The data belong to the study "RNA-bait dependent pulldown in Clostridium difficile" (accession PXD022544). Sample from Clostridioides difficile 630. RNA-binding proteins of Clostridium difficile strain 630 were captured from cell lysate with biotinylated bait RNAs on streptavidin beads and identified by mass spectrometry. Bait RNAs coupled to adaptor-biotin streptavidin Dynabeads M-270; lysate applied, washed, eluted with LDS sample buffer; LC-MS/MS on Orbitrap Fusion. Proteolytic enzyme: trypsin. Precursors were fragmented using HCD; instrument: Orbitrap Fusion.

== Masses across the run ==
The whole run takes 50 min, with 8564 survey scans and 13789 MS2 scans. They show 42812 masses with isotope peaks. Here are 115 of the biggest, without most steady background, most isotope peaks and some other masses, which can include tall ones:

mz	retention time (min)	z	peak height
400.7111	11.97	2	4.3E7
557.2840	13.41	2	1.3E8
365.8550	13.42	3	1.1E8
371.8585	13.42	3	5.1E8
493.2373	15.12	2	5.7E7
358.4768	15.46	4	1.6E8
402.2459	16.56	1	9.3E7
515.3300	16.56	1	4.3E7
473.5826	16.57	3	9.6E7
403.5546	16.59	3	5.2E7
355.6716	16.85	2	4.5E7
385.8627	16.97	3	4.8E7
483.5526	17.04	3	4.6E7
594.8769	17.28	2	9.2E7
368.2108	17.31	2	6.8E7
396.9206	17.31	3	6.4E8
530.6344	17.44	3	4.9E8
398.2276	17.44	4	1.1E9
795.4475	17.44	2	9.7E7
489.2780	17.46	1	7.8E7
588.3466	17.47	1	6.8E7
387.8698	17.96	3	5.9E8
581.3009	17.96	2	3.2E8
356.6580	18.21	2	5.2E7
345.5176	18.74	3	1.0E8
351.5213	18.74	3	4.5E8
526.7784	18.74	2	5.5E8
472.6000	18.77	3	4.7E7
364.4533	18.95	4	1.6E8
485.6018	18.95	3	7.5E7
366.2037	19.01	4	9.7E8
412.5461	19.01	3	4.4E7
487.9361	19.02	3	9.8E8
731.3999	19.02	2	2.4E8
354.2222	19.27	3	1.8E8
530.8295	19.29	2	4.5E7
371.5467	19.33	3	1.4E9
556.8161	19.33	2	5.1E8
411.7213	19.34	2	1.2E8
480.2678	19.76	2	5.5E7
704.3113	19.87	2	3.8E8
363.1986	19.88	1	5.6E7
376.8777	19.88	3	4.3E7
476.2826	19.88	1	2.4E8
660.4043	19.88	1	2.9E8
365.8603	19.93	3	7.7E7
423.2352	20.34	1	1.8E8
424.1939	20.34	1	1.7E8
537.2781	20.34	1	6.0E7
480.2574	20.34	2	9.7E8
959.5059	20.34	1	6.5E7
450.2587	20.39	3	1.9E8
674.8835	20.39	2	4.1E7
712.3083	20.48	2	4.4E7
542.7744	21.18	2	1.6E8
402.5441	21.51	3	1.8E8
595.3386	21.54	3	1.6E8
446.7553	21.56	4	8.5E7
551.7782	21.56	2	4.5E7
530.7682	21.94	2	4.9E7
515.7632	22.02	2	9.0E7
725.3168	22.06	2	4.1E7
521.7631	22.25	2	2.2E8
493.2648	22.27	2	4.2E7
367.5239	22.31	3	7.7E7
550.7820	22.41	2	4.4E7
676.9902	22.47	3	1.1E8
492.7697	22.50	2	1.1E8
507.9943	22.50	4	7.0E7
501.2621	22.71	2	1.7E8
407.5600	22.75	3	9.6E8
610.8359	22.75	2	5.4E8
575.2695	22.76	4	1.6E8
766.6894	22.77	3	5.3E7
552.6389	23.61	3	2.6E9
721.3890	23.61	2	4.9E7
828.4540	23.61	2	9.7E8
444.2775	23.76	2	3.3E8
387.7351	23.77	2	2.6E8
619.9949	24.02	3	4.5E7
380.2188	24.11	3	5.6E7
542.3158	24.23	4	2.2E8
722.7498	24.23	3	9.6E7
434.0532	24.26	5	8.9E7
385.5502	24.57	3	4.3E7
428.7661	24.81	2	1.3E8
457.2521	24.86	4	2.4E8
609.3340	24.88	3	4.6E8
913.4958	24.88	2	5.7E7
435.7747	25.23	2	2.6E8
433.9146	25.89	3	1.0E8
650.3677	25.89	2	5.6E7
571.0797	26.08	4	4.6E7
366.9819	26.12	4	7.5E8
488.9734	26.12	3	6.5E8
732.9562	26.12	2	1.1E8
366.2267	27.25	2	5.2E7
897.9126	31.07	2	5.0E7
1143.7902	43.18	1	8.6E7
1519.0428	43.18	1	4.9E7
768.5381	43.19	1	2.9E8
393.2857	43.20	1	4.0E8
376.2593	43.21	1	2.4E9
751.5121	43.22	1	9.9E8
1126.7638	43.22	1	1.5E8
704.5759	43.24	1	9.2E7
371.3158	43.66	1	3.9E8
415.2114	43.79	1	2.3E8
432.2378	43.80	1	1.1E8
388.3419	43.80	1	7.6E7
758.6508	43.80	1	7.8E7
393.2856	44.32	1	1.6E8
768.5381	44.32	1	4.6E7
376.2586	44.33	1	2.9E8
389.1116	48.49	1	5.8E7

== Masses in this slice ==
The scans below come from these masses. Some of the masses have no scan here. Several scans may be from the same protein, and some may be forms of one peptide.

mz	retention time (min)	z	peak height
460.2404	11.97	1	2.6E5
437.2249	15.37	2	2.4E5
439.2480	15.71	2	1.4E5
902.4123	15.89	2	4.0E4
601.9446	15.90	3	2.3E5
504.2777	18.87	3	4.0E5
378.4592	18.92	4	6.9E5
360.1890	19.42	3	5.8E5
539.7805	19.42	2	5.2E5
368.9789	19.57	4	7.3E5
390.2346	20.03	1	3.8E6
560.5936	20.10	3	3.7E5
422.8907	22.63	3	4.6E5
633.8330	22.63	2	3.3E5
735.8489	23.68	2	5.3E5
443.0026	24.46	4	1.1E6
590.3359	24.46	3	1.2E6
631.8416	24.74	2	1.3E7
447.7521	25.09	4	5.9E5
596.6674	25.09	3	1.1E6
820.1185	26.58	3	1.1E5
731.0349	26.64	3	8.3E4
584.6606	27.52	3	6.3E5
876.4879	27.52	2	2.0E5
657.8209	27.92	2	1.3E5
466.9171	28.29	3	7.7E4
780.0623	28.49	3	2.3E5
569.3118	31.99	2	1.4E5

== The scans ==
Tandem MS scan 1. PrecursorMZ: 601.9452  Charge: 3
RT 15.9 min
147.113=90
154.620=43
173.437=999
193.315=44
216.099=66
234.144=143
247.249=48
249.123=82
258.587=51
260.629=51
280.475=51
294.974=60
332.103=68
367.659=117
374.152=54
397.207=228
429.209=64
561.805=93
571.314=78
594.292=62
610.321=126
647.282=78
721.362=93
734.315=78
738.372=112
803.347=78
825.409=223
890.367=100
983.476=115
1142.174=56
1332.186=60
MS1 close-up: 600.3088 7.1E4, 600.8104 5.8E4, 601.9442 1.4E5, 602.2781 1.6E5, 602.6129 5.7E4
Peptide matches:
1) KAGM(ox)ENSSSASQNVYSK, 99%
Protein: Flagellar hook-associated protein 2 (fliD, Q18CX9)
Peak annotations: 147.113 (y(1)), 234.144 (y(2)), 397.207 (y(3)), 610.321 (y(5)), 738.372 (y(6)), 825.409 (y(7)), 983.476 (y(9)), 647.282 (b(6)), 734.315 (b(7)), 367.659 (b(7)²⁺), 890.367 (b(9)-H2O), 216.099 (int SQ), 429.209 (int SQNV)

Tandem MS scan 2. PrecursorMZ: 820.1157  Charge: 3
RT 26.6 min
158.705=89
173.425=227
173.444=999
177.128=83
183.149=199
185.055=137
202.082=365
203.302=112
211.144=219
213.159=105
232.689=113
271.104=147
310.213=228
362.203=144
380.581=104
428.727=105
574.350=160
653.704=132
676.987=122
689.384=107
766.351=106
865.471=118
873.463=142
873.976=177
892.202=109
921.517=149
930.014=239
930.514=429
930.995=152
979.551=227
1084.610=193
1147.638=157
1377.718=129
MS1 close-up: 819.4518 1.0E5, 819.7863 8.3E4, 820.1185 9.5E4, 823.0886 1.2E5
Peptide matches: no peptide assigned

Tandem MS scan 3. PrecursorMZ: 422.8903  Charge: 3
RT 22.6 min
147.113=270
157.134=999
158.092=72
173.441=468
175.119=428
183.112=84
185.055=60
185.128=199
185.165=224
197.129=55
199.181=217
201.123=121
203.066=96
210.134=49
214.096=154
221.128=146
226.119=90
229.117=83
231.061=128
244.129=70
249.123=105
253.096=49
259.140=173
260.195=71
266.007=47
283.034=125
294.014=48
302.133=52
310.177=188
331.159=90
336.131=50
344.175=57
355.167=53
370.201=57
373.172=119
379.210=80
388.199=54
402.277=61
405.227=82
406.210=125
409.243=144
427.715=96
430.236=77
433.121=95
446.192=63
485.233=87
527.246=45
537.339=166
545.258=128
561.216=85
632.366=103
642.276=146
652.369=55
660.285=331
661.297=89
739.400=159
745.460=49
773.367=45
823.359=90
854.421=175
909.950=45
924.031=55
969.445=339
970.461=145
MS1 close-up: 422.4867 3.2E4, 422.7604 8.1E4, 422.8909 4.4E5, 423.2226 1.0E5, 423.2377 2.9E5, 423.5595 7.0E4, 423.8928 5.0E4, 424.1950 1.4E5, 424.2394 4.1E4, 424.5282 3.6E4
Peptide matches:
1) ALIDDSDKVYK, 99%
Protein: Flagellar hook-associated protein 2 (fliD, Q18CX9)
Peak annotations: 147.113 (y(1)), 310.177 (y(2)), 409.243 (y(3)), 537.339 (y(4)), 652.369 (y(5)), 739.400 (y(6)), 370.201 (y(6)²⁺), 854.421 (y(7)), 427.715 (y(7)²⁺), 969.445 (y(8)), 485.233 (y(8)²⁺), 185.128 (b(2)), 157.134 (a(2)), 331.159 (int SDK), 433.121 (int DDSD)

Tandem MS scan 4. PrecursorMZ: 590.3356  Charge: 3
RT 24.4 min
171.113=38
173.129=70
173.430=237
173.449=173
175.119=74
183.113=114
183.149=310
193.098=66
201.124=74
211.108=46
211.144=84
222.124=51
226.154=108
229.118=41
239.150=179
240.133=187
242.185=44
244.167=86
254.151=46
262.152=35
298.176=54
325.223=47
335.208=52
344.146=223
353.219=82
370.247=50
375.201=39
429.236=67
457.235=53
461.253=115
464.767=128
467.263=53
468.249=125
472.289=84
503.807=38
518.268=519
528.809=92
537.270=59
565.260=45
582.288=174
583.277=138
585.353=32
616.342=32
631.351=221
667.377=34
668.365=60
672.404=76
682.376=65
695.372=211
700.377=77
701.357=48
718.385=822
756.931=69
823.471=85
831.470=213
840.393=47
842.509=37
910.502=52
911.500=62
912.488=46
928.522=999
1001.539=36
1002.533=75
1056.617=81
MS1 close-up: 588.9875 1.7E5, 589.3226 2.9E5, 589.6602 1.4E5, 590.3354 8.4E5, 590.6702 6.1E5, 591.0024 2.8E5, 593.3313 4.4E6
Peptide matches:
1) QKLDDIKPISIGQASR, 99%
Protein: tRNA uridine 5-carboxymethylaminomethyl modification enzyme MnmG (mnmG, Q181S8)
Peak annotations: 175.119 (y(1)), 262.152 (y(2)), 461.253 (y(4)), 518.268 (y(5)), 631.351 (y(6)), 718.385 (y(7)), 831.470 (y(8)), 928.522 (y(9)), 464.767 (y(9)²⁺), 1056.617 (y(10)), 528.809 (y(10)²⁺), 585.353 (y(11)²⁺), 700.377 (y(13)²⁺), 756.931 (y(14)²⁺), 370.247 (b(3)), 222.124 (y(4)-H2O²⁺), 701.357 (y(7)-NH3), 910.502 (y(9)-H2O), 911.500 (y(9)-NH3), 239.150 (b(2)-H2O), 240.133 (b(2)-NH3), 353.219 (b(3)-NH3), 467.263 (b(4)-H2O), 468.249 (b(4)-NH3), 582.288 (b(5)-H2O), 583.277 (b(5)-NH3), 695.372 (b(6)-H2O), 823.471 (b(7)-H2O), 171.113 (int IG), 173.129 (int IS-CO), 183.113 (int IS-H2O), 183.149 (int PI-CO), 201.124 (int IS), 211.144 (int PI), 226.154 (int KP), 229.118 (int LD), 242.185 (int KL), 298.176 (int PIS), 344.146 (int LDD)

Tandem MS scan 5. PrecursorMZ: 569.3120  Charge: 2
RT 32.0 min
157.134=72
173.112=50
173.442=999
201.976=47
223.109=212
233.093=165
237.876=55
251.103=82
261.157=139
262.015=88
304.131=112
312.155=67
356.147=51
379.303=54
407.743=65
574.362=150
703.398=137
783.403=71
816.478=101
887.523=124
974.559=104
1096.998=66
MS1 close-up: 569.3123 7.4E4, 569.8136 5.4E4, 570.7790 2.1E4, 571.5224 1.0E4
Peptide matches:
1) YSALESLLNK, 99%
Protein: Flagellar hook-associated protein 2 (fliD, Q18CX9)
Peak annotations: 261.157 (y(2)), 574.362 (y(5)), 703.398 (y(6)), 816.478 (y(7)), 887.523 (y(8)), 974.559 (y(9)), 251.103 (b(2)), 233.093 (b(2)-H2O), 304.131 (b(3)-H2O), 223.109 (a(2))

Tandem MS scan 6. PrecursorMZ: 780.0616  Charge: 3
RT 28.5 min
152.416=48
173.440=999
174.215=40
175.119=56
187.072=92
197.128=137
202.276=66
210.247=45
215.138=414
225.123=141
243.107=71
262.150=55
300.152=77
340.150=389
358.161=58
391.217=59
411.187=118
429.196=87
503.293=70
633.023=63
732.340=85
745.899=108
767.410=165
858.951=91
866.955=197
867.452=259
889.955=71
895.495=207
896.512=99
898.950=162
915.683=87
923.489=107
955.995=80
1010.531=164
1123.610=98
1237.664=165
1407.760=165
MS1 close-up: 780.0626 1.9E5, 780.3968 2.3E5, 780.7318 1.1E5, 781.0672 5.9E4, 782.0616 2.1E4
Peptide matches:
1) EIDALGGQM(ox)GLNIDKTYIQSR, 99%
Protein: tRNA uridine 5-carboxymethylaminomethyl modification enzyme MnmG (mnmG, Q181S8)
Peak annotations: 175.119 (y(1)), 262.150 (y(2)), 503.293 (y(4)), 767.410 (y(6)), 895.495 (y(7)), 1010.531 (y(8)), 1123.610 (y(9)), 1237.664 (y(10)), 1407.760 (y(12)), 898.950 (y(16)²⁺), 358.161 (b(3)), 429.196 (b(4)), 866.955 (y(16)-CH4SO²⁺), 889.955 (y(16)-H2O²⁺), 225.123 (b(2)-H2O), 340.150 (b(3)-H2O), 411.187 (b(4)-H2O), 215.138 (a(2)), 187.072 (int DA), 243.107 (int GGQ), 867.452 (y(16)-CH4SO²⁺+i)

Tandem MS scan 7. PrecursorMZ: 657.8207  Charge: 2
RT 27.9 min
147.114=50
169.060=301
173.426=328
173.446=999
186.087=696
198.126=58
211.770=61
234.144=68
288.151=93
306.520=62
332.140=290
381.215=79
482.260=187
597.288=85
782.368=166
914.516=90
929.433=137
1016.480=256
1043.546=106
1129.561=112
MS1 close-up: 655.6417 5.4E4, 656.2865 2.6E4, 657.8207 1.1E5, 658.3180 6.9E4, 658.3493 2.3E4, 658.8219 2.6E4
Peptide matches:
1) GQISFNADTFSK, 99%
Protein: Flagellar hook-associated protein 2 (fliD, Q18CX9)
Peak annotations: 147.114 (y(1)), 234.144 (y(2)), 381.215 (y(3)), 482.260 (y(4)), 597.288 (y(5)), 782.368 (y(7)), 929.433 (y(8)), 1016.480 (y(9)), 1129.561 (y(10)), 186.087 (b(2)), 169.060 (b(2)-NH3)

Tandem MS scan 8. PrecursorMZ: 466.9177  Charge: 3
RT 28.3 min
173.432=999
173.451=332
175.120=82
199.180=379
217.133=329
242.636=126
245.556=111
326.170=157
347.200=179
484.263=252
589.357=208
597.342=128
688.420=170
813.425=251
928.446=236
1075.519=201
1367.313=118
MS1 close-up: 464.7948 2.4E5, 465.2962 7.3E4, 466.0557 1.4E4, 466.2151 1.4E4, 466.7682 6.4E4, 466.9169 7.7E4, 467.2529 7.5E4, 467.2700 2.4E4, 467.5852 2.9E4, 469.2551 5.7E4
Peptide matches:
1) LLPFDSEIHTAR, 99%
Protein: Sulfatase (CD630_02120, Q18CV3)
Peak annotations: 175.120 (y(1)), 347.200 (y(3)), 484.263 (y(4)), 242.636 (y(4)²⁺), 597.342 (y(5)), 813.425 (y(7)), 928.446 (y(8)), 1075.519 (y(9)), 199.180 (a(2))

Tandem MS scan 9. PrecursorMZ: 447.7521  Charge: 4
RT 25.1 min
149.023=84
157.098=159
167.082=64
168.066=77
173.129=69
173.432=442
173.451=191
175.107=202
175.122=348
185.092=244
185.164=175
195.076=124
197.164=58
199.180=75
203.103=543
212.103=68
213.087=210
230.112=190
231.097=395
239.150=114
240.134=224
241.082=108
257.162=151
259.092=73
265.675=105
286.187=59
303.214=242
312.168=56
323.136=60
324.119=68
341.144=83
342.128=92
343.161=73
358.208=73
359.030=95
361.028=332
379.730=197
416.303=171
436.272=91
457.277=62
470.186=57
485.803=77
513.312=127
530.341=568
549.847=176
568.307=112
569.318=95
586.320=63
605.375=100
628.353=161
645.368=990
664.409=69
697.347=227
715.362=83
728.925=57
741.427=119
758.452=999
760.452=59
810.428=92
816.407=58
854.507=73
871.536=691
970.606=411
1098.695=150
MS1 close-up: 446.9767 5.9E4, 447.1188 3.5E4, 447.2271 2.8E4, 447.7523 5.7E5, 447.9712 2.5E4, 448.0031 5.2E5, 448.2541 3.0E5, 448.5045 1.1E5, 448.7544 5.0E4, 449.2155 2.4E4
Peptide matches:
1) TTEETQKVILDNLKR, 99%
Protein: tRNA uridine 5-carboxymethylaminomethyl modification enzyme MnmG (mnmG, Q181S8)
Peak annotations: 175.122 (y(1)), 303.214 (y(2)), 416.303 (y(3)), 530.341 (y(4)), 265.675 (y(4)²⁺), 645.368 (y(5)), 758.452 (y(6)), 379.730 (y(6)²⁺), 871.536 (y(7)), 436.272 (y(7)²⁺), 970.606 (y(8)), 485.803 (y(8)²⁺), 1098.695 (y(9)), 664.409 (y(11)²⁺), 728.925 (y(12)²⁺), 203.103 (b(2)), 286.187 (y(2)-NH3), 513.312 (y(4)-NH3), 257.162 (y(4)-NH3²⁺), 741.427 (y(6)-NH3), 854.507 (y(7)-NH3), 605.375 (y(10)-NH3²⁺), 185.092 (b(2)-H2O), 175.107 (a(2)), 212.103 (int TQ-H2O), 213.087 (int TE-H2O), 230.112 (int TQ), 231.097 (int TE), 241.082 (int EE-H2O), 259.092 (int EE), 343.161 (int LDN), 358.208 (int TQK), 457.277 (int TQKV)

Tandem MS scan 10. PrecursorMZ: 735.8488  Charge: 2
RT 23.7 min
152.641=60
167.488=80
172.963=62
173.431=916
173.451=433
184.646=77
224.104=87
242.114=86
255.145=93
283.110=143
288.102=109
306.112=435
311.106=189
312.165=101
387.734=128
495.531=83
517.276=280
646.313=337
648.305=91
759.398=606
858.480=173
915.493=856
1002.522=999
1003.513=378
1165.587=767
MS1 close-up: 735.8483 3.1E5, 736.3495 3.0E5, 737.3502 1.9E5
Peptide matches:
1) SAM(ox)YSGVIESTGPR, 99%
Protein: tRNA uridine 5-carboxymethylaminomethyl modification enzyme MnmG (mnmG, Q181S8)
Peak annotations: 517.276 (y(5)), 646.313 (y(6)), 759.398 (y(7)), 858.480 (y(8)), 915.493 (y(9)), 1002.522 (y(10)), 1165.587 (y(11)), 306.112 (b(3)), 255.145 (y(2)-NH3), 312.165 (y(3)-NH3), 648.305 (y(12)-NH3²⁺), 242.114 (b(3)-CH4SO), 288.102 (b(3)-H2O), 283.110 (int M(ox)Y-CO), 311.106 (int M(ox)Y)

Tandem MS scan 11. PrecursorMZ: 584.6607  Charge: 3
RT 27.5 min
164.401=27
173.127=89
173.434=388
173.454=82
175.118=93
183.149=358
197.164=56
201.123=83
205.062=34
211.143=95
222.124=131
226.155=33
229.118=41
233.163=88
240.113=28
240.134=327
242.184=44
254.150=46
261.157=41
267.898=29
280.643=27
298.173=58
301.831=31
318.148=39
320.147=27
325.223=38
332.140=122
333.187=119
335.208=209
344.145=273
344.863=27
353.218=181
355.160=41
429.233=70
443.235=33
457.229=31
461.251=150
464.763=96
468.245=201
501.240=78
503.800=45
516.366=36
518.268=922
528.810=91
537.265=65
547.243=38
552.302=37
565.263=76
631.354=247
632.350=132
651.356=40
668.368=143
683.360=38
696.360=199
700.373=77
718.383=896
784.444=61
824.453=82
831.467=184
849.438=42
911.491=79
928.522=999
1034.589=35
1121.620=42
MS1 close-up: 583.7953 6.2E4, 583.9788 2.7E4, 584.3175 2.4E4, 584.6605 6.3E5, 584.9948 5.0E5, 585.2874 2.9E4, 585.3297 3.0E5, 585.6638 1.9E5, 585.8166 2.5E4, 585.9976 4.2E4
Compared with scan 4, this peptide measures about 17.02 Da lighter. Shared peaks include that scan's y(5), y(6), y(7), y(8), y(9), y(9)²⁺, y(10)²⁺ and y(13)²⁺. Shifted by that mass: that scan's b(3) to 353.218.
Peptide matches:
1) (pyro)-QKLDDIKPISIGQASR, 99%
Protein: tRNA uridine 5-carboxymethylaminomethyl modification enzyme MnmG (mnmG, Q181S8)
Peak annotations: 175.118 (y(1)), 333.187 (y(3)), 461.251 (y(4)), 518.268 (y(5)), 631.354 (y(6)), 718.383 (y(7)), 831.467 (y(8)), 928.522 (y(9)), 464.763 (y(9)²⁺), 528.810 (y(10)²⁺), 700.373 (y(13)²⁺), 240.134 (b(2)), 353.218 (b(3)), 468.245 (b(4)), 696.360 (b(6)), 824.453 (b(7)), 1034.589 (b(9)), 1121.620 (b(10)), 443.235 (y(4)-H2O), 501.240 (y(5)-NH3), 911.491 (y(9)-NH3), 222.124 (b(2)-H2O), 335.208 (b(3)-H2O), 565.263 (b(5)-H2O), 552.302 (b(10)-H2O²⁺), 325.223 (a(3)), 173.127 (int IS-CO), 183.149 (int PI-CO), 201.123 (int IS), 211.143 (int PI), 226.155 (int KP), 229.118 (int LD), 242.184 (int KL), 344.145 (int LDD), 457.229 (int LDDI)

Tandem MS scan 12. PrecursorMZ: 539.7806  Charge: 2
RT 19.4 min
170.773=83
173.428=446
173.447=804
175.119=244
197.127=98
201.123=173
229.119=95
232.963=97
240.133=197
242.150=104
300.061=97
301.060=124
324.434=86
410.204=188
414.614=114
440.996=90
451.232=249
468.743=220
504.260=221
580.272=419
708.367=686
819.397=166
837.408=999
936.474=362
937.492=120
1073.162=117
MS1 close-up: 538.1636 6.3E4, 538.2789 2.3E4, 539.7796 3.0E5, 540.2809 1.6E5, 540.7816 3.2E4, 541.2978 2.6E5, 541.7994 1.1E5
Peptide matches:
1) AAVEKEFER, 99%
Protein: tRNA uridine 5-carboxymethylaminomethyl modification enzyme MnmG (mnmG, Q181S8)
Peak annotations: 175.119 (y(1)), 451.232 (y(3)), 580.272 (y(4)), 708.367 (y(5)), 837.408 (y(6)), 936.474 (y(7)), 468.743 (y(7)²⁺), 504.260 (y(8)²⁺), 242.150 (b(3)), 819.397 (y(6)-H2O), 410.204 (y(6)-H2O²⁺), 201.123 (int VE-CO), 229.119 (int VE)

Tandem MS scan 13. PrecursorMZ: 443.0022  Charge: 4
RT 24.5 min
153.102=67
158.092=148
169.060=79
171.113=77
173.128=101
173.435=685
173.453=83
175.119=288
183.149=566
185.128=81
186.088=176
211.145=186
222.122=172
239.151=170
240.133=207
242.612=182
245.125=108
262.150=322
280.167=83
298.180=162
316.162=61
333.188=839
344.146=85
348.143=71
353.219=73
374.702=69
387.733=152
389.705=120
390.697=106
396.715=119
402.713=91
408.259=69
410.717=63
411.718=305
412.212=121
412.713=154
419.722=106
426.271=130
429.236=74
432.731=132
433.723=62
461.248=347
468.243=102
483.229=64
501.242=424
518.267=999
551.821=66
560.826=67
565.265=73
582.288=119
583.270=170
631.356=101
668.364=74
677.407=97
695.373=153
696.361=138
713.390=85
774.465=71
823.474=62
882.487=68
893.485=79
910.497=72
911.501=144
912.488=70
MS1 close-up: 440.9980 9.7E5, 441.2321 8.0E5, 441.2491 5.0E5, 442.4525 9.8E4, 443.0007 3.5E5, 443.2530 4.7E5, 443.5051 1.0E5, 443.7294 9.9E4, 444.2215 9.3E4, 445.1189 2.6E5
The same neutral mass as scan 4, in a different charge state and at about the same time. Recurring here: scan 4's y(1), y(2), y(4), y(5) and y(6).
Peptide matches:
1) QKLDDIKPISIGQASR, 90%
Protein: tRNA uridine 5-carboxymethylaminomethyl modification enzyme MnmG (mnmG, Q181S8)
Peak annotations: 175.119 (y(1)), 262.150 (y(2)), 333.188 (y(3)), 461.248 (y(4)), 518.267 (y(5)), 631.356 (y(6)), 713.390 (b(6)), 158.092 (y(1)-NH3), 245.125 (y(2)-NH3), 316.162 (y(3)-NH3), 222.122 (y(4)-H2O²⁺), 501.242 (y(5)-NH3), 910.497 (y(9)-H2O), 911.501 (y(9)-NH3), 239.151 (b(2)-H2O), 240.133 (b(2)-NH3), 353.219 (b(3)-NH3), 468.243 (b(4)-NH3), 582.288 (b(5)-H2O), 583.270 (b(5)-NH3), 695.373 (b(6)-H2O), 696.361 (b(6)-NH3), 823.474 (b(7)-H2O), 560.826 (b(10)-H2O²⁺), 171.113 (int IG), 183.149 (int PI-CO), 186.088 (int GQ), 211.145 (int PI), 344.146 (int LDD), 426.271 (int KPIS)

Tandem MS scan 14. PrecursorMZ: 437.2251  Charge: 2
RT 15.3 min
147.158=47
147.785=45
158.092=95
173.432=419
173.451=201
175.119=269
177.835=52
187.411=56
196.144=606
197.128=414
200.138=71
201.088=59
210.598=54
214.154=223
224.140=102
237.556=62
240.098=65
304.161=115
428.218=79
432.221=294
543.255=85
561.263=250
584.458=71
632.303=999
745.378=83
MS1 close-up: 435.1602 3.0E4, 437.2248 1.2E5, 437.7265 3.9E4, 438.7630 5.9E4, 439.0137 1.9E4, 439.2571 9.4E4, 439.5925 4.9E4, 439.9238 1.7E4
Peptide matches:
1) QIAEQER, 99%
Protein: Flagellar hook-associated protein 2 (fliD, Q18CX9)
Peak annotations: 175.119 (y(1)), 304.161 (y(2)), 432.221 (y(3)), 561.263 (y(4)), 632.303 (y(5)), 745.378 (y(6)), 158.092 (y(1)-NH3), 543.255 (y(4)-H2O), 224.140 (b(2)-H2O), 214.154 (a(2)), 428.218 (p-H2O²⁺), 201.088 (int AE)

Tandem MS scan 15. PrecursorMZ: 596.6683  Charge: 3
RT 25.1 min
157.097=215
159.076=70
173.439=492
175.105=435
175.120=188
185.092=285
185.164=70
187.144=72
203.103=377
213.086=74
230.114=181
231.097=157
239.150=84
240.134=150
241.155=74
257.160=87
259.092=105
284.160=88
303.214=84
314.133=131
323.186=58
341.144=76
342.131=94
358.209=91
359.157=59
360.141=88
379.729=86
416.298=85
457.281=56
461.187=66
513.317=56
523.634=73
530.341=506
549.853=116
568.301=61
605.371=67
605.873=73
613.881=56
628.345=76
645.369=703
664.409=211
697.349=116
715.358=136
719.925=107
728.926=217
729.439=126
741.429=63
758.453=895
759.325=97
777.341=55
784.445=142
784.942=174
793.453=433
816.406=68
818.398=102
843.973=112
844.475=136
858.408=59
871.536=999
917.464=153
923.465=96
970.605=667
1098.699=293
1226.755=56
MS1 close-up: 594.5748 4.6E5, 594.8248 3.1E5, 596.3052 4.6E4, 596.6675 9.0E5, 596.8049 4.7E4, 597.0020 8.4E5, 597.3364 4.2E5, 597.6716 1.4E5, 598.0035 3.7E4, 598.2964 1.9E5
The same neutral mass as scan 9, in a different charge state and at about the same time. The peaks in common include that scan's y(5), y(6), y(6)²⁺, y(7), y(8), y(9), y(11)²⁺ and y(12)²⁺.
Peptide matches:
1) TTEETQKVILDNLKR, 99%
Protein: tRNA uridine 5-carboxymethylaminomethyl modification enzyme MnmG (mnmG, Q181S8)
Peak annotations: 175.120 (y(1)), 303.214 (y(2)), 416.298 (y(3)), 530.341 (y(4)), 645.369 (y(5)), 323.186 (y(5)²⁺), 758.453 (y(6)), 379.729 (y(6)²⁺), 871.536 (y(7)), 970.605 (y(8)), 1098.699 (y(9)), 549.853 (y(9)²⁺), 1226.755 (y(10)), 613.881 (y(10)²⁺), 664.409 (y(11)²⁺), 728.926 (y(12)²⁺), 793.453 (y(13)²⁺), 843.973 (y(14)²⁺), 203.103 (b(2)), 461.187 (b(4)), 818.398 (b(7)), 917.464 (b(8)), 513.317 (y(4)-NH3), 257.160 (y(4)-NH3²⁺), 628.345 (y(5)-NH3), 741.429 (y(6)-NH3), 605.371 (y(10)-NH3²⁺), 719.925 (y(12)-H2O²⁺), 784.445 (y(13)-H2O²⁺), 784.942 (y(13)-NH3²⁺), 185.092 (b(2)-H2O), 314.133 (b(3)-H2O), 175.105 (a(2)), 213.086 (int TE-H2O), 230.114 (int TQ), 231.097 (int TE), 259.092 (int EE), 341.144 (int ETQ-H2O), 342.131 (int TEE-H2O), 358.209 (int TQK), 359.157 (int ETQ), 360.141 (int TEE), 605.873 (y(10)-NH3²⁺+i), 844.475 (y(14)²⁺+i)

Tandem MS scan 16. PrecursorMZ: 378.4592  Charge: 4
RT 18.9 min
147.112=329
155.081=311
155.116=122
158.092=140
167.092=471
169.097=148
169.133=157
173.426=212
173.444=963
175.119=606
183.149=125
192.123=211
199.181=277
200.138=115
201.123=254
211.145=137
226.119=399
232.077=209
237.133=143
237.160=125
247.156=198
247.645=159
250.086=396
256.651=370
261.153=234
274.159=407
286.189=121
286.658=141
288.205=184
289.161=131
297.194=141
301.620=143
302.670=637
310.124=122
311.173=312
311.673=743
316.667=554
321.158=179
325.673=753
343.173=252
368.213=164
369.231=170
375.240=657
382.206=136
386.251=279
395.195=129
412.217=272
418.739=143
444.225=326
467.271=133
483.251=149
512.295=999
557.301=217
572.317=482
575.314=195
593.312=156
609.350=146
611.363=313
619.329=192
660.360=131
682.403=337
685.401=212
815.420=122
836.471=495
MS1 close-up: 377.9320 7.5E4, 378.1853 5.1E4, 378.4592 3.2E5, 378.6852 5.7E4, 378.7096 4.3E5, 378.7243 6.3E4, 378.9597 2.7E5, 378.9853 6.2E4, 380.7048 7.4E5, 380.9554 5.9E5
Peptide matches:
1) M(ox)LNTAKGPAVHSLR, 99%
Protein: tRNA uridine 5-carboxymethylaminomethyl modification enzyme MnmG (mnmG, Q181S8)
Peak annotations: 175.119 (y(1)), 288.205 (y(2)), 375.240 (y(3)), 512.295 (y(4)), 256.651 (y(4)²⁺), 611.363 (y(5)), 682.403 (y(6)), 836.471 (y(8)), 418.739 (y(8)²⁺), 158.092 (y(1)-NH3), 247.645 (y(4)-H2O²⁺), 311.173 (b(3)-CH4SO), 412.217 (b(4)-CH4SO), 226.119 (int GPA)

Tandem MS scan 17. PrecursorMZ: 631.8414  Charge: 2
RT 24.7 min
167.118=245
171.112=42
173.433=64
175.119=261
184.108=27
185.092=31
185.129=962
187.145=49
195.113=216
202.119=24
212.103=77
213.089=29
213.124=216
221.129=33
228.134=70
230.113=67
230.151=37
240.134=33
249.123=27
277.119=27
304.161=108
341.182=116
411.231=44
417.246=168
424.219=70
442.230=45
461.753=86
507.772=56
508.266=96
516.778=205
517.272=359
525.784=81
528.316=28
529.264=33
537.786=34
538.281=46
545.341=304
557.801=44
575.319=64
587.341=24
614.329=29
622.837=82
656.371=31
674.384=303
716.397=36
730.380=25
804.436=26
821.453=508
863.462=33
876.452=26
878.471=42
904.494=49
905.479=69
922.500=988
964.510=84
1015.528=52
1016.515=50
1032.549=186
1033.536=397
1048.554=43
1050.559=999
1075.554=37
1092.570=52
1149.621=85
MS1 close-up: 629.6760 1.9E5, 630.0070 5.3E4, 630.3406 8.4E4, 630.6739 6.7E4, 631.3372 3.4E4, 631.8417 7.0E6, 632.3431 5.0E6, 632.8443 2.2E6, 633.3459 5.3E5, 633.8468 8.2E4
Peptide matches:
1) ITSSDESIIVAK, 60%
Protein: Flagellar hook-associated protein 2 (fliD, Q18CX9), if the peptide is right
Peak annotations: 1048.554 (y(10)), 1149.621 (y(11)), 187.145 (a(2)), 622.837 (p-H2O²⁺)

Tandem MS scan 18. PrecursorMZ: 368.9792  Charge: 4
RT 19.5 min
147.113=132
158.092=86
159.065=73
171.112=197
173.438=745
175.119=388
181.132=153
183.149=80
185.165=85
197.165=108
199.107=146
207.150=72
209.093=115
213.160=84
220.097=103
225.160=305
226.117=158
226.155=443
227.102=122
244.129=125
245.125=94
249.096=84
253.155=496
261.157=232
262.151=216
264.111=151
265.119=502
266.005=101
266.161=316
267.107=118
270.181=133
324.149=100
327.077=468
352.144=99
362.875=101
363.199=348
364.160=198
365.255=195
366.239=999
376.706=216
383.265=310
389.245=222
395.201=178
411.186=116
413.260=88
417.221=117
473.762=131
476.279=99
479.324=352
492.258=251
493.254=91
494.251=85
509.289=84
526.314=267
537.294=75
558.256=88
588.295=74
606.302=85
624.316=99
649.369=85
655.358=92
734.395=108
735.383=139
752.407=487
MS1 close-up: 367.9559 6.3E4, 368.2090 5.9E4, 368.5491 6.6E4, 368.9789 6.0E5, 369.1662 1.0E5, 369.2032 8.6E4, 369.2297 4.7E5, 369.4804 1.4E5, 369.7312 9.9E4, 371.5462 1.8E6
Peptide matches: unassigned

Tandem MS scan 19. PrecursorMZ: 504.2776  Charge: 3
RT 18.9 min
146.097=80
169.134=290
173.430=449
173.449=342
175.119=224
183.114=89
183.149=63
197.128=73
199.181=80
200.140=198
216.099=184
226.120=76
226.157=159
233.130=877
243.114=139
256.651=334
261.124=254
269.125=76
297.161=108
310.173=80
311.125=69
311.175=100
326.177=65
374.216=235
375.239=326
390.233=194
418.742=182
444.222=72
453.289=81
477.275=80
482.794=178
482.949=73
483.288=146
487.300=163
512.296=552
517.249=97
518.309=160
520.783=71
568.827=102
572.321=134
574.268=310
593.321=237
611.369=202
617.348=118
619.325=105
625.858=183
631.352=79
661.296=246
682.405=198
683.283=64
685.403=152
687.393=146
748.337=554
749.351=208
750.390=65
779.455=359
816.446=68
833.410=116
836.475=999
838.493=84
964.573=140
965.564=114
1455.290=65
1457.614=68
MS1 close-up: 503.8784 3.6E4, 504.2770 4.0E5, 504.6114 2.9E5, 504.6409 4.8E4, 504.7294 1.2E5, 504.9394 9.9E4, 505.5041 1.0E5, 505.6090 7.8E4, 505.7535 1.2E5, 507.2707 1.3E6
The same neutral mass as scan 16, in a different charge state and at about the same time. Recurring here: that scan's y(1), y(3), y(4), y(4)²⁺, y(5), y(6), y(8) and y(8)²⁺.
Peptide matches:
1) M(ox)LNTAKGPAVHSLR, 99%
Protein: tRNA uridine 5-carboxymethylaminomethyl modification enzyme MnmG (mnmG, Q181S8)
Peak annotations: 175.119 (y(1)), 375.239 (y(3)), 512.296 (y(4)), 256.651 (y(4)²⁺), 611.369 (y(5)), 682.405 (y(6)), 779.455 (y(7)), 390.233 (y(7)²⁺), 836.475 (y(8)), 418.742 (y(8)²⁺), 964.573 (y(9)), 482.794 (y(9)²⁺), 518.309 (y(10)²⁺), 568.827 (y(11)²⁺), 625.858 (y(12)²⁺), 261.124 (b(2)), 617.348 (y(12)-NH3²⁺), 197.128 (b(2)-CH4SO), 243.114 (b(2)-H2O), 311.175 (b(3)-CH4SO), 233.130 (a(2)), 482.949 (p-CH4SO³⁺), 200.140 (int AK), 216.099 (int NT), 226.120 (int GPA)

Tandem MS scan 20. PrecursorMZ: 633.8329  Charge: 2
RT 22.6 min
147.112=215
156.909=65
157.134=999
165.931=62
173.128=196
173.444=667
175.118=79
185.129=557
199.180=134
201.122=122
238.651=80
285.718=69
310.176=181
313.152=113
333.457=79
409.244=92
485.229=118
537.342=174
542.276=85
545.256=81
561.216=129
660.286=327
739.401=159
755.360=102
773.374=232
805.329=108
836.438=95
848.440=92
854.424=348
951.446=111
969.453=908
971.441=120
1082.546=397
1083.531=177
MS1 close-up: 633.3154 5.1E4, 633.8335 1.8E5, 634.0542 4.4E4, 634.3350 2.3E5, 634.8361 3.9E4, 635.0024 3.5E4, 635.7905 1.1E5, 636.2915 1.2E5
Same neutral mass as scan 3, at another charge and at about the same time. Shared peaks include scan 3's y(1), y(2), y(3), y(4), y(6), y(7), y(8) and y(8)²⁺.
Peptide matches:
1) ALIDDSDKVYK, 99%
Protein: Flagellar hook-associated protein 2 (fliD, Q18CX9)
Peak annotations: 147.112 (y(1)), 310.176 (y(2)), 409.244 (y(3)), 537.342 (y(4)), 739.401 (y(6)), 854.424 (y(7)), 969.453 (y(8)), 485.229 (y(8)²⁺), 1082.546 (y(9)), 185.129 (b(2)), 951.446 (y(8)-H2O), 157.134 (a(2))

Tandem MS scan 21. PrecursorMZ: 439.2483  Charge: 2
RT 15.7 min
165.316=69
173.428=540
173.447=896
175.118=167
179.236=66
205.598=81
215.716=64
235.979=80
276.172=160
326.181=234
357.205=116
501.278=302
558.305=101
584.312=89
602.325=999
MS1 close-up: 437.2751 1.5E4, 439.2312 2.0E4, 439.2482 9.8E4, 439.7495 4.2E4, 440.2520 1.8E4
Peptide matches:
1) FKTGTPAR, 90%
Protein: tRNA uridine 5-carboxymethylaminomethyl modification enzyme MnmG (mnmG, Q181S8)
Peak annotations: 175.118 (y(1)), 501.278 (y(5)), 602.325 (y(6)), 276.172 (b(2)), 326.181 (y(3)-NH3), 584.312 (y(6)-H2O), 357.205 (y(7)-NH3²⁺)

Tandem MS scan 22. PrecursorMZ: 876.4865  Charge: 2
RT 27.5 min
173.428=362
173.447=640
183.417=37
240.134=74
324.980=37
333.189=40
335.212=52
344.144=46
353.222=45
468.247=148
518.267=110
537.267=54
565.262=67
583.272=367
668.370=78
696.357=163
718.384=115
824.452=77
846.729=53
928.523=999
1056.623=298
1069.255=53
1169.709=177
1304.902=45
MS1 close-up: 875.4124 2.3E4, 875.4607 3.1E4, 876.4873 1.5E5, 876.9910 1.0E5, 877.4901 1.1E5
The same neutral mass as scan 11, in a different charge state and at about the same time. Recurring here: scan 11's b(3), b(4), b(6), b(7), y(3), y(5), y(7) and y(9).
Peptide matches:
1) (pyro)-QKLDDIKPISIGQASR, 99%
Protein: tRNA uridine 5-carboxymethylaminomethyl modification enzyme MnmG (mnmG, Q181S8)
Peak annotations: 333.189 (y(3)), 518.267 (y(5)), 718.384 (y(7)), 928.523 (y(9)), 1056.623 (y(10)), 1169.709 (y(11)), 240.134 (b(2)), 353.222 (b(3)), 468.247 (b(4)), 583.272 (b(5)), 696.357 (b(6)), 824.452 (b(7)), 335.212 (b(3)-H2O), 565.262 (b(5)-H2O), 344.144 (int LDD)

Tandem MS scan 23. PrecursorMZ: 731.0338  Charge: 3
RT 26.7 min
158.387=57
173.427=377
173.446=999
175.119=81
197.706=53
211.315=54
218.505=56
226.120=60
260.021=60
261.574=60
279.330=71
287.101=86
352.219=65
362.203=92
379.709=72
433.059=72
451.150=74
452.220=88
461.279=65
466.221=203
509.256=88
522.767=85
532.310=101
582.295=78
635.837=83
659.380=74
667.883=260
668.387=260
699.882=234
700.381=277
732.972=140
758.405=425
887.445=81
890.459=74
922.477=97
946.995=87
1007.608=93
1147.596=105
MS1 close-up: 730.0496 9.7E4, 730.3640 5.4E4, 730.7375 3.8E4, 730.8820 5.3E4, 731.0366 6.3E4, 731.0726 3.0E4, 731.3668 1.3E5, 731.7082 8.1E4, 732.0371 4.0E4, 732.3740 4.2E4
Peptide matches:
1) FSDKTSHQLFIEPEGLNTK, 90%
Protein: tRNA uridine 5-carboxymethylaminomethyl modification enzyme MnmG (mnmG, Q181S8)
Peak annotations: 362.203 (y(3)), 532.310 (y(5)), 758.405 (y(7)), 379.709 (y(7)²⁺), 887.445 (y(8)), 1147.596 (y(10)), 466.221 (b(8)²⁺), 522.767 (b(9)²⁺)

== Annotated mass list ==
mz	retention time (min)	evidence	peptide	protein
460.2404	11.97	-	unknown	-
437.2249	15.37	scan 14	QIAEQER	fliD
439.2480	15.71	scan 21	FKTGTPAR	mnmG
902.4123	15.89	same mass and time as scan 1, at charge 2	KAGM(ox)ENSSSASQNVYSK	fliD
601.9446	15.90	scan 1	KAGM(ox)ENSSSASQNVYSK	fliD
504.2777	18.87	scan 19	M(ox)LNTAKGPAVHSLR	mnmG
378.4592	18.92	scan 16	M(ox)LNTAKGPAVHSLR	mnmG
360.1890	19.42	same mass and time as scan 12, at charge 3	AAVEKEFER	mnmG
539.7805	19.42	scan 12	AAVEKEFER	mnmG
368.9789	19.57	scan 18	unknown	-
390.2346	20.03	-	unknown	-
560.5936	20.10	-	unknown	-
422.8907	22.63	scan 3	ALIDDSDKVYK	fliD
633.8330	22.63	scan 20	ALIDDSDKVYK	fliD
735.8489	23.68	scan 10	SAM(ox)YSGVIESTGPR	mnmG
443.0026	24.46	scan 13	QKLDDIKPISIGQASR	mnmG
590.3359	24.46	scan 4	QKLDDIKPISIGQASR	mnmG
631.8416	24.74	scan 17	ITSSDESIIVAK (uncertain)	fliD, if the peptide is right
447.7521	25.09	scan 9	TTEETQKVILDNLKR	mnmG
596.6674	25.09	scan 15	TTEETQKVILDNLKR	mnmG
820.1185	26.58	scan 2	unknown	-
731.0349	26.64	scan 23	FSDKTSHQLFIEPEGLNTK	mnmG
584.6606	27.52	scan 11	(pyro)-QKLDDIKPISIGQASR	mnmG
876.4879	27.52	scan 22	(pyro)-QKLDDIKPISIGQASR	mnmG
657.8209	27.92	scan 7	GQISFNADTFSK	fliD
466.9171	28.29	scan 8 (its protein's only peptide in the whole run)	LLPFDSEIHTAR	Sulfatase (Q18CV3) (rests on one peptide)
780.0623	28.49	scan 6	EIDALGGQM(ox)GLNIDKTYIQSR	mnmG
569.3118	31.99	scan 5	YSALESLLNK	fliD

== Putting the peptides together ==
- Scans 1, 3, 5, 7, 14 and 20: 5 peptides of Flagellar hook-associated protein 2 (fliD, Q18CX9). These scans cover residues 383-405, 441-464 and 484-493 of its 507 residues. Scan 17 may belong here too.
- Scans 4, 6, 9, 10, 11, 12, 13, 15, 16, 19, 21, 22 and 23: 8 peptides of tRNA uridine 5-carboxymethylaminomethyl modification enzyme MnmG (mnmG, Q181S8). These scans cover residues 64-98, 199-206, 248-276, 288-306, 472-480 and 588-603 of its 631 residues.